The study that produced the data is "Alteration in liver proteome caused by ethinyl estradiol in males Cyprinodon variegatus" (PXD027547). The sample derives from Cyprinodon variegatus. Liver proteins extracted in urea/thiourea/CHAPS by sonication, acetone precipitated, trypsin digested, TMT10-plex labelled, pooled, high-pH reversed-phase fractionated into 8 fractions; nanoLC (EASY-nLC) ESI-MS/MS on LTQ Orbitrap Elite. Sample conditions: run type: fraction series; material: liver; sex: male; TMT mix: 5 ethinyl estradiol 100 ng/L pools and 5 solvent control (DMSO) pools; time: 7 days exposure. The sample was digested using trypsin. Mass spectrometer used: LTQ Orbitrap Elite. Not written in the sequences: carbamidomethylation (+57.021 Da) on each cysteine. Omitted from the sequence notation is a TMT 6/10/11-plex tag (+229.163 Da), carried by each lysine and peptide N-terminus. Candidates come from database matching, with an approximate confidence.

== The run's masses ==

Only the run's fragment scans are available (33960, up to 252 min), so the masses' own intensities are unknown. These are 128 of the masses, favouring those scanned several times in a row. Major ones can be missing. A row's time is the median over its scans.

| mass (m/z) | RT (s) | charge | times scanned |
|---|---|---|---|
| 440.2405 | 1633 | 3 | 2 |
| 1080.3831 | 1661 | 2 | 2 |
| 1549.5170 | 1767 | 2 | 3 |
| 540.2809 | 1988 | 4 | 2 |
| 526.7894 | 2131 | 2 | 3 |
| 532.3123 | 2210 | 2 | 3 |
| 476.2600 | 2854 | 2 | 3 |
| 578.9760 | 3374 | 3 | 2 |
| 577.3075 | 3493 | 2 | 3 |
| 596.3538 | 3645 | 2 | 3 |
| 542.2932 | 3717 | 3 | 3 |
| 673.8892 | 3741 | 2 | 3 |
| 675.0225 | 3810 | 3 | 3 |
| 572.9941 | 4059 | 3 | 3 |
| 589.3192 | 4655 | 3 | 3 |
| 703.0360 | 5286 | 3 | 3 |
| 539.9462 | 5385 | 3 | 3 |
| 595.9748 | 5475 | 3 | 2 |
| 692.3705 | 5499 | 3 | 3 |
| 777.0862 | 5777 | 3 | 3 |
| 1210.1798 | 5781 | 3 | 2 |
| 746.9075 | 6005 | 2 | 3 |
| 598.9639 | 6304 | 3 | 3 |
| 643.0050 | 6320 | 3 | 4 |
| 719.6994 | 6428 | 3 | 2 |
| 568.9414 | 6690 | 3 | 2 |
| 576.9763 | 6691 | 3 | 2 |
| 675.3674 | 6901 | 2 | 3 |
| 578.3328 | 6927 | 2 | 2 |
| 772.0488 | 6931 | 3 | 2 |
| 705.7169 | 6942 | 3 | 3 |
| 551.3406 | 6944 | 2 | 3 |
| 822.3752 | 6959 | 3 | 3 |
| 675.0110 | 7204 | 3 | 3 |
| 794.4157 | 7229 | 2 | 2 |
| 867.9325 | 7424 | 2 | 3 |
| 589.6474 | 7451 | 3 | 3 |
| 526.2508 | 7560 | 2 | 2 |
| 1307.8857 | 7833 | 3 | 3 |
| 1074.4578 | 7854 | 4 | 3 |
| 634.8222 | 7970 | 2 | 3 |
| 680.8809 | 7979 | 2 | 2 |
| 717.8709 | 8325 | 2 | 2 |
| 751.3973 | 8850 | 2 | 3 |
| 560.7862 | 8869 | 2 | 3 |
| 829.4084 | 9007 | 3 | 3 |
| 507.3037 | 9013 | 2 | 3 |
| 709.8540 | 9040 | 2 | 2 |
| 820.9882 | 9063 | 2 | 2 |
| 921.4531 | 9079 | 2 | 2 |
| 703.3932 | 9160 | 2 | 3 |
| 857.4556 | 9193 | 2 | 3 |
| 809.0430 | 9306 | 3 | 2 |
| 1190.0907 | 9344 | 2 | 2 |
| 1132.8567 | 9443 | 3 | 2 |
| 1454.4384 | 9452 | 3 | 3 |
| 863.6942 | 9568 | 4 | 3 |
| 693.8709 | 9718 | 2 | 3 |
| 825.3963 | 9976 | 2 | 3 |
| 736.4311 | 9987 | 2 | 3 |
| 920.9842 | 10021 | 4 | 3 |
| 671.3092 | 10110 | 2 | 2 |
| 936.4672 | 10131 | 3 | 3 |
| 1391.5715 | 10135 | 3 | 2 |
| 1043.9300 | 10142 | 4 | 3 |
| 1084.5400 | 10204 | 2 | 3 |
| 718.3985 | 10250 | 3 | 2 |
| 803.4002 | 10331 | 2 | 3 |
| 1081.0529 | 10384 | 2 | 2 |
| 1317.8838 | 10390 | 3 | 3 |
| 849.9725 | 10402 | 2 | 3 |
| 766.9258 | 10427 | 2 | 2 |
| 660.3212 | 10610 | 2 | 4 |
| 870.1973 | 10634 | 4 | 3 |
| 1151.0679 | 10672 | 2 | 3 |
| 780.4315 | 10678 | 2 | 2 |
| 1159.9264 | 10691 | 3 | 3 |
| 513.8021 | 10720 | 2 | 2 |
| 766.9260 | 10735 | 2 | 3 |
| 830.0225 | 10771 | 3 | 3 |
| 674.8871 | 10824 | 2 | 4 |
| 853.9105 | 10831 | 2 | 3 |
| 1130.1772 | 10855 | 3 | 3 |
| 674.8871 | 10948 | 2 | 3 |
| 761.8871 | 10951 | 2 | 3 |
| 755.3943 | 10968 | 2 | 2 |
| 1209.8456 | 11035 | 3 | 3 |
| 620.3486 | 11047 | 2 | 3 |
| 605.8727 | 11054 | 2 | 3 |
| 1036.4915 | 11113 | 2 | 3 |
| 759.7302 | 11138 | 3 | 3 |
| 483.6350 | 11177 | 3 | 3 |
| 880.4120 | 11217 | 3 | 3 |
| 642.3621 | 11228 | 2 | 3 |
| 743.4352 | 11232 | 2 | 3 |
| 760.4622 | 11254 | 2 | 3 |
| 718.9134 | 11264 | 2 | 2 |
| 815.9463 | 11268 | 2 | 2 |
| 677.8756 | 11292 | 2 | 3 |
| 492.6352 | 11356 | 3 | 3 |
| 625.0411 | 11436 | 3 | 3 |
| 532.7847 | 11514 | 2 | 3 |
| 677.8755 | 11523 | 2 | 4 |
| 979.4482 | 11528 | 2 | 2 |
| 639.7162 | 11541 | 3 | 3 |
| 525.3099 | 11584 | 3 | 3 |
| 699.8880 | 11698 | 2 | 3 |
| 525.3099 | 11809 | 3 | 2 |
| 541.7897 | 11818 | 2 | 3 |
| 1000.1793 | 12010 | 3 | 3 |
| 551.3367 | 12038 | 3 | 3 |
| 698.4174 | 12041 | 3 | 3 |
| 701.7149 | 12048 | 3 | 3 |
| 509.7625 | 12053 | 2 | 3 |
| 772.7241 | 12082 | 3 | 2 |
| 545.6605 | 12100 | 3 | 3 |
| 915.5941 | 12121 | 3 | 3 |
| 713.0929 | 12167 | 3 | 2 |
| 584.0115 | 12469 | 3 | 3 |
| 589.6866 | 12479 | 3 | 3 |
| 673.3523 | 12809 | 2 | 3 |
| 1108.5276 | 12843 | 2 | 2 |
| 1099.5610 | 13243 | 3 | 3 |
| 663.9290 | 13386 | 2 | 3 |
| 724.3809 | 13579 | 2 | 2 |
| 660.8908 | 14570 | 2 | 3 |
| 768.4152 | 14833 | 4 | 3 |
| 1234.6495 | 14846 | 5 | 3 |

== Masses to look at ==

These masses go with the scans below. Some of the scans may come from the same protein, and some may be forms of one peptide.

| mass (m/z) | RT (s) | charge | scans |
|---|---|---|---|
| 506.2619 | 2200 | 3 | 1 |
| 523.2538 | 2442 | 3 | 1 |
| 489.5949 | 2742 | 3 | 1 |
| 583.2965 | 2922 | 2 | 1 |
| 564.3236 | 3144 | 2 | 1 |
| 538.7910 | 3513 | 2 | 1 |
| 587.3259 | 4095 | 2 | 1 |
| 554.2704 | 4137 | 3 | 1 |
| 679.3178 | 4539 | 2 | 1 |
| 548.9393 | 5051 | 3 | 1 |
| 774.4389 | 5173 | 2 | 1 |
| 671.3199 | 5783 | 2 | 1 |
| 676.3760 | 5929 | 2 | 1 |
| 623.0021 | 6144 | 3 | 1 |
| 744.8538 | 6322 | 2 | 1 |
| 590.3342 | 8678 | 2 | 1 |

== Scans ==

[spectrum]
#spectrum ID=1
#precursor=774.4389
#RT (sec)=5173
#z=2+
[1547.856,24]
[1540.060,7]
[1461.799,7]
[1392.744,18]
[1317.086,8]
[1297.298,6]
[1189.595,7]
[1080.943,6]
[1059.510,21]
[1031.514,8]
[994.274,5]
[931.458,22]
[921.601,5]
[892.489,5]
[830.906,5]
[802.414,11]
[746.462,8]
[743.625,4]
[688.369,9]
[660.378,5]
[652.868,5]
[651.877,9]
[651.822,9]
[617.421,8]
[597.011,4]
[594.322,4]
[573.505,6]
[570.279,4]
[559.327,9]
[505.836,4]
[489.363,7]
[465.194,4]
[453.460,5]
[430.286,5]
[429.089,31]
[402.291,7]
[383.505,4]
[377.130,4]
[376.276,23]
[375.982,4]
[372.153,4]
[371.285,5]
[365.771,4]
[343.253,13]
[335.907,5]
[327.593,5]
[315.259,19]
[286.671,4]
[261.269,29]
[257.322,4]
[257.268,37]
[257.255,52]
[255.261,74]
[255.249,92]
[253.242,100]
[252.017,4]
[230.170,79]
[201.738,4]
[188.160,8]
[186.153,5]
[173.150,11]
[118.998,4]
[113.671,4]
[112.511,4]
Peak annotations: 230.170 = cleaved tag | 315.259 = a1 | 343.253 = b1 | 376.276 = y1 | 402.291 = a2 | 430.286 = b2 | 489.363 = y2 | 559.327 = b3 | 617.421 = y3 | 660.378 = a4 | 688.369 = b4 | 746.462 = y4 | 802.414 = b5 | 931.458 = b6 | 1031.514 = a7 | 1059.510 = b7
Candidate peptides: {"LSEENEQLK": 0.99}

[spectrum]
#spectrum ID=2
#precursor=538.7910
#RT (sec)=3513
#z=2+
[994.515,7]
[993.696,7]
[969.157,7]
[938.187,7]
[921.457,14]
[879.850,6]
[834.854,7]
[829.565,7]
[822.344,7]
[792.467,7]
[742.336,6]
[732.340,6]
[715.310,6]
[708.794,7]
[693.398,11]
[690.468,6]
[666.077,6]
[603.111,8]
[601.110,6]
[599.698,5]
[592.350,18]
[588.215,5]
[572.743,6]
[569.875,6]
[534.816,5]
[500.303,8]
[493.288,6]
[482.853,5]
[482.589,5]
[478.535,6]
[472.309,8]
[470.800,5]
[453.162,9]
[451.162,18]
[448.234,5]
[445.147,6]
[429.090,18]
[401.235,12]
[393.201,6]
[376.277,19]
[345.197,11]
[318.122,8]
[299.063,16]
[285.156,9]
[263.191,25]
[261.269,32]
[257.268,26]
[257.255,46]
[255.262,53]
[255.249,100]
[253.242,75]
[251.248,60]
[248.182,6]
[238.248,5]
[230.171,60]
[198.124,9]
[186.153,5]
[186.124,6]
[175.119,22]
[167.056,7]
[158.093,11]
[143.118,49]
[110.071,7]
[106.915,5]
Peak annotations: no ion series assigned
Candidate peptides: not identified

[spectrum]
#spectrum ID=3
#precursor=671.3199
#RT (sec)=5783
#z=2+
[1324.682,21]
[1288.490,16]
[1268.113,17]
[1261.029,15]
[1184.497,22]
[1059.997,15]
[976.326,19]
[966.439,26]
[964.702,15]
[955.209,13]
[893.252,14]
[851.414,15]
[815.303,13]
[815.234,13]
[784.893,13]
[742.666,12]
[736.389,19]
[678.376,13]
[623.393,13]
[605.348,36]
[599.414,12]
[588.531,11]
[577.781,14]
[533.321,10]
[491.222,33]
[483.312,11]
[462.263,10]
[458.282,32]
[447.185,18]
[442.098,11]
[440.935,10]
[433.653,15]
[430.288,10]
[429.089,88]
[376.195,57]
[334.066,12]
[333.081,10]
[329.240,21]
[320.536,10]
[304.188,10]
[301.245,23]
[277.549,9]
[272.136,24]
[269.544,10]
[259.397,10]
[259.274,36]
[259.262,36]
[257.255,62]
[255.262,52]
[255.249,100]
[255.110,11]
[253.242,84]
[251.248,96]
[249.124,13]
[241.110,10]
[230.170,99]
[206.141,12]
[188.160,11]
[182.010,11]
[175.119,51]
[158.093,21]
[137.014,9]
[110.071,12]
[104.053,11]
Peak annotations: 104.053 = M immonium | 158.093 = y1-NH3 | 175.119 = y1 | 230.170 = cleaved tag | 272.136 = y2-NH3 | 301.245 = a1 | 329.240 = b1 | 376.195 = y3 | 430.288 = a2 | 458.282 = b2 | 491.222 = y4 | 605.348 = b3 | 736.389 = b4 | 851.414 = b5 | 966.439 = b6
Candidate peptides: {"VEFMDDSNR": 0.99}

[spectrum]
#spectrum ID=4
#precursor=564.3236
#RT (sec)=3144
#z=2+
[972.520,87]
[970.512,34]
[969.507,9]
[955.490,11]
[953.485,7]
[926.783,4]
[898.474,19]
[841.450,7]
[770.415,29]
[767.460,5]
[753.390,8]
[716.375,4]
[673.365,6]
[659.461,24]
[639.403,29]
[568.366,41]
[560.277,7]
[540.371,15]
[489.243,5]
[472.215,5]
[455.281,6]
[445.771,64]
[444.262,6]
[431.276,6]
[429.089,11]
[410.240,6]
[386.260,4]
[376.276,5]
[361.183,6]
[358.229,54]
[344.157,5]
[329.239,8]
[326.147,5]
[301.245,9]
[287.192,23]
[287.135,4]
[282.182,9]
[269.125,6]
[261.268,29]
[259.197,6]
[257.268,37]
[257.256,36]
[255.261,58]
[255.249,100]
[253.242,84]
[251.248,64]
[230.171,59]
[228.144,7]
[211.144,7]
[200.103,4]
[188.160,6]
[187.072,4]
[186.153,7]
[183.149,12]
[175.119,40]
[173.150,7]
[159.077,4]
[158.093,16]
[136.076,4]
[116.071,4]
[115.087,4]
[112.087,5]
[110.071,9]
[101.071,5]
Peak annotations: 101.071 = Q immonium | 112.087 = R-NH3 immonium | 158.093 = y1-NH3 | 175.119 = y1 | 230.171 = cleaved tag | 259.197 = a1 | 282.182 = internal APL | 287.135 = y2-NH3 | 287.192 = b1 | 344.157 = y3-NH3 | 358.229 = b2 | 361.183 = y3 | 410.240 = internal PLAQ | 455.281 = b3 | 472.215 = y4-NH3 | 489.243 = y4 | 540.371 = a4 | 560.277 = y5 | 568.366 = b4 | 639.403 = b5 | 673.365 = y6 | 753.390 = y7-NH3 | 767.460 = b6 | 770.415 = y7 | 841.450 = y8
Candidate peptides: {"GAPLAQGER": 0.99}

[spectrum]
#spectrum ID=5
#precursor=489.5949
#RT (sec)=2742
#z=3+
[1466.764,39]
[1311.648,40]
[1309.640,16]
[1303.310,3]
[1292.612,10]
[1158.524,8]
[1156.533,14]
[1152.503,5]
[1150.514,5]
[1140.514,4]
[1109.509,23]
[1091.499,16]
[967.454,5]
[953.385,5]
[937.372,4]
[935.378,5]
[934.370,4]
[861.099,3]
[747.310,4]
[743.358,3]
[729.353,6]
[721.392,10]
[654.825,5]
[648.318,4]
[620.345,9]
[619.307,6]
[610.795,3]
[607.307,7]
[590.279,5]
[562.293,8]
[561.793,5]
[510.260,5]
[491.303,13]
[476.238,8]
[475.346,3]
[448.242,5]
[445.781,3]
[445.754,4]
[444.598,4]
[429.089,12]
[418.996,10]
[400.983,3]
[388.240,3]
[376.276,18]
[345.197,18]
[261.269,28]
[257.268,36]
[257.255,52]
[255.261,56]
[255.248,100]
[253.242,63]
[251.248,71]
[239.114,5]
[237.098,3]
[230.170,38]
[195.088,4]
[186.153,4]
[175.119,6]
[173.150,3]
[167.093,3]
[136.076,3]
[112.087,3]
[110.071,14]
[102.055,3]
Peak annotations: 102.055 = E immonium | 112.087 = R-NH3 immonium | 230.170 = cleaved tag | 345.197 = b1 | 376.276 = y1 | 448.242 = a2 | 476.238 = b2 | 491.303 = y2 | 561.793 = y7++ | 590.279 = b3 | 620.345 = y3 | 721.392 = y4 | 729.353 = b4-NH3 | 1091.499 = b7 | 1466.764 = precursor
Candidate peptides: {"DMNRTEDK": 0.90}

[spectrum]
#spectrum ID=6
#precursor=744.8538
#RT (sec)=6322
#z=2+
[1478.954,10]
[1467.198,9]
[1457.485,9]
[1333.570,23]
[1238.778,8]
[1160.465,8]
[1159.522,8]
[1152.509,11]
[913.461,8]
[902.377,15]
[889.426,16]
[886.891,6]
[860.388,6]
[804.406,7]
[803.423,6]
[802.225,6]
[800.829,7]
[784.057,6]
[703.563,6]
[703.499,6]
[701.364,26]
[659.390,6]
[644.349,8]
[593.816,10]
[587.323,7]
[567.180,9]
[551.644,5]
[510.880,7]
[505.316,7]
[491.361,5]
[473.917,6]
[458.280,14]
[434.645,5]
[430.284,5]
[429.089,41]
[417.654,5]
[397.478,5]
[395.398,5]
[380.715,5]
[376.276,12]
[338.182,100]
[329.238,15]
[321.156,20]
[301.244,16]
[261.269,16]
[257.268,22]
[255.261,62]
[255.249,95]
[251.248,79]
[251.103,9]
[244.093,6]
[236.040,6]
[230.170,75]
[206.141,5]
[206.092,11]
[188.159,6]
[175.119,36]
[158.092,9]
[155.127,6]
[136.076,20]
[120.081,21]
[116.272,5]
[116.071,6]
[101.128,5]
Peak annotations: 120.081 = F immonium | 136.076 = Y immonium | 158.092 = y1-NH3 | 175.119 = y1 | 230.170 = cleaved tag | 244.093 = internal EGG | 301.244 = a1 | 321.156 = y2-NH3 | 329.238 = b1 | 338.182 = y2 | 430.284 = a2 | 458.280 = b2 | 587.323 = b3 | 644.349 = b4 | 701.364 = b5 | 889.426 = b7 | 902.377 = y8 | 1160.465 = y10
Candidate peptides: {"VEEGGMGFDYR": 0.99}

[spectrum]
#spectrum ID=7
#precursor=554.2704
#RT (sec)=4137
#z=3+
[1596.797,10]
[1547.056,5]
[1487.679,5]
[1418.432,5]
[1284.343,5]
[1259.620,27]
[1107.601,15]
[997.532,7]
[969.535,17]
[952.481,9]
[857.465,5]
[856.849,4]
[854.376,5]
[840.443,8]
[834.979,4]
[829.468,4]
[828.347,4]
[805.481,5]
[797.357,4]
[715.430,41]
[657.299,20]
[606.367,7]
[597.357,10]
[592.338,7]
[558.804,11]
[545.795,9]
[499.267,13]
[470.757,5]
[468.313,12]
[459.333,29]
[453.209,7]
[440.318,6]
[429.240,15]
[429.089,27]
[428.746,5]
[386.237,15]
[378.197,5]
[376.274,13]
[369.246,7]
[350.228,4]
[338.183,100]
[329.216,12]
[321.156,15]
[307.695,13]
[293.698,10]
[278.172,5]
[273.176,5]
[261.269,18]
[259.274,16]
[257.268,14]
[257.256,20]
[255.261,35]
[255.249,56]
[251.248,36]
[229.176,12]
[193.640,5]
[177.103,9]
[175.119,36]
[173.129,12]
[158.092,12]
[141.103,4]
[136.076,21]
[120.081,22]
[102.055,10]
Peak annotations: 102.055 = E immonium | 120.081 = F immonium | 136.076 = Y immonium | 158.092 = y1-NH3 | 175.119 = y1 | 193.640 = b1++ | 307.695 = b3++ | 321.156 = y2-NH3 | 338.183 = y2 | 429.240 = b6++ | 453.209 = y3 | 468.313 = b2-NH3 | 597.357 = b3-NH3 | 657.299 = y5 | 797.357 = y7-CH4SO | 829.468 = a6 | 840.443 = b6-NH3 | 854.376 = y8-CH4SO | 857.465 = b6 | 997.532 = b8-CH4SO | 1259.620 = b10-CH4SO
Candidate peptides: {"RVEEGGM(+15.99)GFDYR": 0.99}

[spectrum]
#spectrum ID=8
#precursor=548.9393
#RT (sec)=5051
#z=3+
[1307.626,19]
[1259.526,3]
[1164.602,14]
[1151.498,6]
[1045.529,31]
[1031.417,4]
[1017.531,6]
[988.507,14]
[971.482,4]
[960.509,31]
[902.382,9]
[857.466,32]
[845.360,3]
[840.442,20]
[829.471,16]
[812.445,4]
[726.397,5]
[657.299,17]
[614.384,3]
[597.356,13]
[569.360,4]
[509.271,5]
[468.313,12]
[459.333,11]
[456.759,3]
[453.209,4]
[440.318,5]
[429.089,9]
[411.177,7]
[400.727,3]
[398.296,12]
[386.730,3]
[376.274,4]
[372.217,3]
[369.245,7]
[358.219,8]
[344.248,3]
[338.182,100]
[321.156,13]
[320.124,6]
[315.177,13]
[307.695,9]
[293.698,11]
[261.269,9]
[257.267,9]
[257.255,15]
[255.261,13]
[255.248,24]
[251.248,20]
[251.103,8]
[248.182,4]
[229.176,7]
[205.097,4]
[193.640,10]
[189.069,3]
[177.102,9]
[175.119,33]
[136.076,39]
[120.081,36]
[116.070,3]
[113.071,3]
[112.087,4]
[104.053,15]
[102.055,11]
Against scan 7, this peptide measures about 15.99 Da lighter. Shared peaks include scan 7's b1++, b3++, b6, y1, y2, y3 and y5.
Peak annotations: 102.055 = E immonium | 104.053 = M immonium | 112.087 = R-NH3 immonium | 120.081 = F immonium | 136.076 = Y immonium | 175.119 = y1 | 177.102 = internal GF-CO | 189.069 = internal GM | 193.640 = b1++ | 205.097 = internal GF | 307.695 = b3++ | 320.124 = internal GFD | 321.156 = y2-NH3 | 338.182 = y2 | 372.217 = b4++ | 400.727 = b5++ | 453.209 = y3 | 468.313 = b2-NH3 | 597.356 = b3-NH3 | 614.384 = b3 | 657.299 = y5 | 726.397 = b4-NH3 | 829.471 = a6 | 840.442 = b6-NH3 | 845.360 = y7 | 857.466 = b6 | 902.382 = y8 | 960.509 = a7 | 971.482 = b7-NH3 | 988.507 = b7 | 1017.531 = a8 | 1031.417 = y9 | 1045.529 = b8 | 1259.526 = y11 | 1307.626 = b10
Candidate peptides: {"RVEEGGMGFDYR": 0.99}

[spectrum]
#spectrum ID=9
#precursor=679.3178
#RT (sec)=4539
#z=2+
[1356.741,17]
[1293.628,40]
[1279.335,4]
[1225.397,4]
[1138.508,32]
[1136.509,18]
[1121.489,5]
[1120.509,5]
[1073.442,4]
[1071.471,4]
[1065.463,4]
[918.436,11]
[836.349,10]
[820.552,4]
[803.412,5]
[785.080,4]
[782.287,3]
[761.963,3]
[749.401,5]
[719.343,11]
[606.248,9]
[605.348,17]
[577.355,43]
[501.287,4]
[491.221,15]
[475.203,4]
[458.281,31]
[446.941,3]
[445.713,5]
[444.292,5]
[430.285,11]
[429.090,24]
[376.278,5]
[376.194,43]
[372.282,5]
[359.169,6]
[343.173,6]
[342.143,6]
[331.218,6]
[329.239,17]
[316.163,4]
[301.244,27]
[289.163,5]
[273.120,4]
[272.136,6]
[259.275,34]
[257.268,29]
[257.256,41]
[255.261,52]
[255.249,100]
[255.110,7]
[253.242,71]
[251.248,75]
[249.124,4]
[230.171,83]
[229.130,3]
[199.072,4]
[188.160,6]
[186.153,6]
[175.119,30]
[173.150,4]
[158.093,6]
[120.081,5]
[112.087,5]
Compared with scan 3, the neutral mass is about 16.00 Da heavier. Recurring here: scan 3's b1, b2, b3, y1, y3 and y4.
Peak annotations: 112.087 = R-NH3 immonium | 120.081 = F immonium | 158.093 = y1-NH3 | 175.119 = y1 | 230.171 = cleaved tag | 272.136 = y2-NH3 | 289.163 = y2 | 301.244 = a1 | 329.239 = b1 | 359.169 = y3-NH3 | 376.194 = y3 | 430.285 = a2 | 458.281 = b2 | 491.221 = y4 | 577.355 = a3 | 605.348 = b3 | 606.248 = y5 | 803.412 = b5-CH4SO | 836.349 = y7-CH4SO | 918.436 = b6-CH4SO
Candidate peptides: {"VEFM(+15.99)DDSNR": 0.99}

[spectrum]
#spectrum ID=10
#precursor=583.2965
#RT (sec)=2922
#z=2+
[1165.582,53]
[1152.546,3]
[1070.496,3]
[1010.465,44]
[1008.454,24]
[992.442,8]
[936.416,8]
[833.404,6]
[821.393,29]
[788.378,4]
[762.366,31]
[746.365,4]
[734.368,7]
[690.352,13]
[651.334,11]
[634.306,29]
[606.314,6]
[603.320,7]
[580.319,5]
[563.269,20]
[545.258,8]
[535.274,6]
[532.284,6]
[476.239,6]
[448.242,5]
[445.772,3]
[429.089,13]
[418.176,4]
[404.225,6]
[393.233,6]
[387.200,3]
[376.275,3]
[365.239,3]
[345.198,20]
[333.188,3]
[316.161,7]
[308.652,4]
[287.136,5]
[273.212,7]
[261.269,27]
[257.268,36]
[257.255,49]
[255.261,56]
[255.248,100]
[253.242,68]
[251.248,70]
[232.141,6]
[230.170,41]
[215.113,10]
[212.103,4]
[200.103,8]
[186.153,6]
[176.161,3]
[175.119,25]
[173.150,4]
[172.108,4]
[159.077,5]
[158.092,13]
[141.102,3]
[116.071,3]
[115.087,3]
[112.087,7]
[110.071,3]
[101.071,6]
Peak annotations: 101.071 = Q immonium | 112.087 = R-NH3 immonium | 158.092 = y1-NH3 | 175.119 = y1 | 215.113 = y2-NH3 | 230.170 = cleaved tag | 232.141 = y2 | 287.136 = internal SAQ | 316.161 = y3-NH3 | 333.188 = y3 | 345.198 = b1 | 387.200 = y4-NH3 | 404.225 = y4 | 418.176 = internal MSAQ | 448.242 = a2 | 476.239 = b2 | 532.284 = y5 | 535.274 = a3 | 545.258 = b3-H2O | 563.269 = b3 | 603.320 = y6 | 606.314 = a4 | 634.306 = b4 | 690.352 = y7 | 734.368 = a5 | 762.366 = b5 | 821.393 = y8 | 833.404 = b6 | 1165.582 = precursor
Candidate peptides: {"DMSAQATGR": 0.99}

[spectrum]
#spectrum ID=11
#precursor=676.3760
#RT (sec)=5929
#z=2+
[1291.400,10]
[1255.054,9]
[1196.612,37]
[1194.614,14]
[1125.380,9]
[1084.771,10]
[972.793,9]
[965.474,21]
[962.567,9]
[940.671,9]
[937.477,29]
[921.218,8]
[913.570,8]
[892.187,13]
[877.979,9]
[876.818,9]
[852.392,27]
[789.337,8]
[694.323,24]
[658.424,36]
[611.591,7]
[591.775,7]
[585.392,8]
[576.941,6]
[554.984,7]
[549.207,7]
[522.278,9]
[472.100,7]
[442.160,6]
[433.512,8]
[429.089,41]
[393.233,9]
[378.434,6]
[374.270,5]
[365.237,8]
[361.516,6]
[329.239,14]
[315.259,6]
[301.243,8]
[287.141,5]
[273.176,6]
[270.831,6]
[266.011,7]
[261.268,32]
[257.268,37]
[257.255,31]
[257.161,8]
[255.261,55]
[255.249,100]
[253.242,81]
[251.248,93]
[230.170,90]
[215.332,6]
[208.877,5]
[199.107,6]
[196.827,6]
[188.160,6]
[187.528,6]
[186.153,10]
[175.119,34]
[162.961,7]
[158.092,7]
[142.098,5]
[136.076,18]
Peak annotations: 136.076 = Y immonium | 158.092 = y1-NH3 | 175.119 = y1 | 230.170 = cleaved tag | 257.161 = y2-NH3 | 365.237 = a1 | 393.233 = b1 | 522.278 = b2 | 658.424 = y6 | 694.323 = b4 | 852.392 = b6 | 937.477 = a7 | 965.474 = b7
Candidate peptides: {"YEGDTGLIVR": 0.99}

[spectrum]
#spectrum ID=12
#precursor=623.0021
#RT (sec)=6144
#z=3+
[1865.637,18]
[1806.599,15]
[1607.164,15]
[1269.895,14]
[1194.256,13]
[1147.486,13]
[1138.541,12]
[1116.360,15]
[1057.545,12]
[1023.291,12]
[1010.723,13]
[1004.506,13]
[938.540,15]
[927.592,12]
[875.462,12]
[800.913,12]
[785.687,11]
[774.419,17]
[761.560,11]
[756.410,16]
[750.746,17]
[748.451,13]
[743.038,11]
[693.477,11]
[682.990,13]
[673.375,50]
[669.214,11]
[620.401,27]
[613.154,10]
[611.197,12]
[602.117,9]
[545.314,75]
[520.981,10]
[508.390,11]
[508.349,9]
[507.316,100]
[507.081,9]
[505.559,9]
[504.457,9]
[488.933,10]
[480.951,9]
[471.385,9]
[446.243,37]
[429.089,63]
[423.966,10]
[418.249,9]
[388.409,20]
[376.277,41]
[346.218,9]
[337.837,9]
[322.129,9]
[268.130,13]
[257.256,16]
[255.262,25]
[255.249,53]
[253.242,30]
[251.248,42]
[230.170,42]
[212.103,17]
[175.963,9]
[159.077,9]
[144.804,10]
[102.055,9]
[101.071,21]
Peak annotations: 101.071 = Q immonium | 102.055 = E immonium | 230.170 = cleaved tag | 376.277 = y1 | 418.249 = a2 | 446.243 = b2 | 507.316 = y2 | 545.314 = b3 | 620.401 = y3 | 673.375 = b4 | 748.451 = y4 | 756.410 = b5-H2O | 774.419 = b5 | 875.462 = b6 | 1004.506 = b7
Candidate peptides: {"DTVQTTEDQIMK": 0.99}

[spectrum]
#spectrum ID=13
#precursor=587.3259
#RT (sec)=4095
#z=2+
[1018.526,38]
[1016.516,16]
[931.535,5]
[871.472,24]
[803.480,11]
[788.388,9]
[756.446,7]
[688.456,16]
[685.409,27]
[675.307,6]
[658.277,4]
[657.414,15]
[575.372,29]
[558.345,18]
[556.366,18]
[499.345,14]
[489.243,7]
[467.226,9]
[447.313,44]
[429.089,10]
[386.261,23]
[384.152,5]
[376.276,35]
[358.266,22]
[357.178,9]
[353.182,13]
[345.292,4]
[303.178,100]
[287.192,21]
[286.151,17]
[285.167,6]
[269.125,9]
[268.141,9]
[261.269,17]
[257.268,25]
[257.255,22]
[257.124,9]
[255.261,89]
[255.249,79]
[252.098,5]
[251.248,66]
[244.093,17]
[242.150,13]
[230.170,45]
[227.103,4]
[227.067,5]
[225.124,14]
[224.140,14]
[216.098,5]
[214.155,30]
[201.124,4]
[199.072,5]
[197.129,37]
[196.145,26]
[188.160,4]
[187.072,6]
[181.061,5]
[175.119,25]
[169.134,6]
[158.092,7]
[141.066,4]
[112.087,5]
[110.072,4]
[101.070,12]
Peak annotations: 101.070 = Q immonium | 112.087 = R-NH3 immonium | 158.092 = y1-NH3 | 175.119 = y1 | 230.170 = cleaved tag | 285.167 = y2-H2O | 286.151 = y2-NH3 | 287.192 = b1 | 303.178 = y2 | 358.266 = a2 | 386.261 = b2 | 489.243 = y4 | 499.345 = b3 | 556.366 = b4 | 657.414 = a5 | 658.277 = y6-NH3 | 675.307 = y6 | 685.409 = b5 | 756.446 = b6 | 788.388 = y7 | 871.472 = b7
Candidate peptides: {"GVLGEADQR": 0.99}

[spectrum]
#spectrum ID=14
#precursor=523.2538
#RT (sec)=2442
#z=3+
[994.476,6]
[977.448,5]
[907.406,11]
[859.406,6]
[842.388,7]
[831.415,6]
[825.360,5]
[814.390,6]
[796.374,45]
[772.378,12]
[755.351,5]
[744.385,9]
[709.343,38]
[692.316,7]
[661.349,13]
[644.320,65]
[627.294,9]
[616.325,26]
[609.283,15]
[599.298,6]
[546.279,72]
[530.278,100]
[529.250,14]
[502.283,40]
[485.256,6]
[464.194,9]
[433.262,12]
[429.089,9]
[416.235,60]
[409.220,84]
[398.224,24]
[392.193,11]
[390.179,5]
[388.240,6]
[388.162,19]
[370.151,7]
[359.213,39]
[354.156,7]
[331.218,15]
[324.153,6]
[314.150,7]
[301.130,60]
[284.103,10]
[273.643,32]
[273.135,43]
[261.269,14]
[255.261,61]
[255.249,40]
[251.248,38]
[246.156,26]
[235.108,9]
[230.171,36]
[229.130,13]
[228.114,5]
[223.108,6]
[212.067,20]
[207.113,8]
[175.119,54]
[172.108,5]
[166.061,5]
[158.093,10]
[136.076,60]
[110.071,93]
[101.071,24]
Peak annotations: 101.071 = Q immonium | 110.071 = H immonium | 136.076 = Y immonium | 158.093 = y1-NH3 | 175.119 = y1 | 207.113 = internal YA-CO | 229.130 = y2-NH3 | 230.171 = cleaved tag | 235.108 = internal YA | 246.156 = y2 | 273.135 = internal YH-CO | 273.643 = y4++ | 301.130 = internal YH | 331.218 = a1 | 359.213 = b1 | 370.151 = internal SYH-H2O | 388.162 = internal SYH | 388.240 = a2 | 390.179 = y6-NH3++ | 392.193 = y3-NH3 | 398.224 = b2-H2O | 409.220 = y3 | 416.235 = b2 | 464.194 = internal YHY | 502.283 = a3 | 529.250 = y4-NH3 | 530.278 = b3 | 546.279 = y4 | 616.325 = a4 | 627.294 = b4-NH3 | 644.320 = b4 | 692.316 = y5-NH3 | 709.343 = y5 | 744.385 = a5 | 755.351 = b5-NH3 | 772.378 = b5 | 796.374 = y6 | 831.415 = a6 | 842.388 = b6-NH3 | 859.406 = b6 | 907.406 = y7-NH3
Candidate peptides: {"EGNNQSYHYAR": 0.99}

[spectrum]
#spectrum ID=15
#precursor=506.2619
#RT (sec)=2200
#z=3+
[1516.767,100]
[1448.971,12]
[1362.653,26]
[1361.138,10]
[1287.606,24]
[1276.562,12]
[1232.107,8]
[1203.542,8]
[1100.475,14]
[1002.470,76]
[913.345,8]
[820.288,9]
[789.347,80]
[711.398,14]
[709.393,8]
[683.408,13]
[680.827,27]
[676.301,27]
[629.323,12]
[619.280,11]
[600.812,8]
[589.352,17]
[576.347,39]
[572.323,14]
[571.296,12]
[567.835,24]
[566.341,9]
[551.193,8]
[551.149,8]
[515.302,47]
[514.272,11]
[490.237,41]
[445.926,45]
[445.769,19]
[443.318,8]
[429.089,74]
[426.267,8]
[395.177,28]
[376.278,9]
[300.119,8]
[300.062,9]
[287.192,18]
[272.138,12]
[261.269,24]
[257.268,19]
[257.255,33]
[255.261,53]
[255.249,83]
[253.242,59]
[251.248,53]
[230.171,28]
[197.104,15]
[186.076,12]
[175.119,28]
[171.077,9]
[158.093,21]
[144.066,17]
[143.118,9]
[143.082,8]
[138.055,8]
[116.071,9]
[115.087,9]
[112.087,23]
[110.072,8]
Peak annotations: 112.087 = R-NH3 immonium | 158.093 = y1-NH3 | 175.119 = y1 | 230.171 = cleaved tag | 272.138 = y3-NH3 | 287.192 = b1 | 300.119 = internal P(+15.99)GE | 395.177 = y9++ | 490.237 = y6 | 514.272 = b8++ | 515.302 = b3 | 571.296 = b10++ | 572.323 = b4 | 619.280 = y7 | 676.301 = y8 | 711.398 = b5-NH3 | 789.347 = y9 | 1002.470 = y11 | 1100.475 = y12-NH3 | 1516.767 = precursor
Candidate peptides: {"GLDGRP(+15.99)GEGGSGGR": 0.90}

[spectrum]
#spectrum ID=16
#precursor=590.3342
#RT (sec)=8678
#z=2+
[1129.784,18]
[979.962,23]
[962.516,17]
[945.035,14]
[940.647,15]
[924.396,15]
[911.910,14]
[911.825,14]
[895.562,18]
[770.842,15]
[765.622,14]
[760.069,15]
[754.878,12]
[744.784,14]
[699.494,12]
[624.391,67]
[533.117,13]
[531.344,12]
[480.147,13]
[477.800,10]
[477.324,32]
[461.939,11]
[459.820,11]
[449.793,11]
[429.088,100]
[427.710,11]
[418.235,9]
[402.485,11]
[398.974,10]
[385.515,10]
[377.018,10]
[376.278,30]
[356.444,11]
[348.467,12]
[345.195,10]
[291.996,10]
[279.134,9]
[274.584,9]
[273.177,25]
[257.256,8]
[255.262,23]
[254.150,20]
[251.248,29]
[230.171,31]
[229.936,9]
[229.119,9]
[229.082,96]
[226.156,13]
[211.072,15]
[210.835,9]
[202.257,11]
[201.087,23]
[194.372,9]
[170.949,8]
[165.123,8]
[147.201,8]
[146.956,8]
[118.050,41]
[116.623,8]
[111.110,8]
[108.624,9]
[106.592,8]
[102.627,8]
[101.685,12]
Peak annotations: no ion series assigned
Candidate peptides: no confident match

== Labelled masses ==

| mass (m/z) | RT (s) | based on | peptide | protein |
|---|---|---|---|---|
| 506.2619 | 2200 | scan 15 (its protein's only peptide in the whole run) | GLDGRP(+15.99)GEGGSGGR | Collagen alpha-1(X) chain-like (A0A3Q2G2T4) (rests on one peptide) |
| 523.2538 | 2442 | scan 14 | EGNNQSYHYAR | 1,4-alpha-glucan branching enzyme (A0A3Q2GR33) |
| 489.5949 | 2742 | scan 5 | DMNRTEDK | 1,4-alpha-glucan branching enzyme (A0A3Q2GR33) |
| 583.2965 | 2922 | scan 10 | DMSAQATGR | AARS |
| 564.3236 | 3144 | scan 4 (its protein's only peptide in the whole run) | GAPLAQGER | Catenin (cadherin-associated protein), delta 1 (A0A3Q2DMM1) (rests on one peptide) |
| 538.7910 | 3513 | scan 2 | unassigned | - |
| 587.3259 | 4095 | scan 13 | GVLGEADQR | AARS |
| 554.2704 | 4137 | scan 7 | RVEEGGM(+15.99)GFDYR | 1,4-alpha-glucan branching enzyme (A0A3Q2GR33) |
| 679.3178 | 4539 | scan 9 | VEFM(+15.99)DDSNR | Small ribosomal subunit protein eS28 (A0A3Q2CXK5) |
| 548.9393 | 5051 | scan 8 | RVEEGGMGFDYR | 1,4-alpha-glucan branching enzyme (A0A3Q2GR33) |
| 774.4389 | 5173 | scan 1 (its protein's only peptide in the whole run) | LSEENEQLK | Golgi reassembly stacking protein 1a (A0A3Q2D3N8) (rests on one peptide) |
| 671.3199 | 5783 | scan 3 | VEFMDDSNR | Small ribosomal subunit protein eS28 (A0A3Q2CXK5) |
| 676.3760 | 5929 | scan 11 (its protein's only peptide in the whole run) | YEGDTGLIVR | Transcription elongation factor SPT5 (A0A3Q2GE59) (rests on one peptide) |
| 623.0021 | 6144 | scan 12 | DTVQTTEDQIMK | Vinculin (A0A3Q2EI91) |
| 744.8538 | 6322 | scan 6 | VEEGGMGFDYR | 1,4-alpha-glucan branching enzyme (A0A3Q2GR33) |
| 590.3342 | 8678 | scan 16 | unassigned | - |

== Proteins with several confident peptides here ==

- Scans 5, 6, 7, 8 and 14: 4 peptides of 1,4-alpha-glucan branching enzyme (A0A3Q2GR33). These scans cover residues 408-419, 539-549 and 571-578 of its 680 residues.
- Scans 10 and 13: 2 peptides of Alanine--tRNA ligase (AARS, A0A3Q2FR60). These scans cover residues 466-474 and 784-792 of its 815 residues.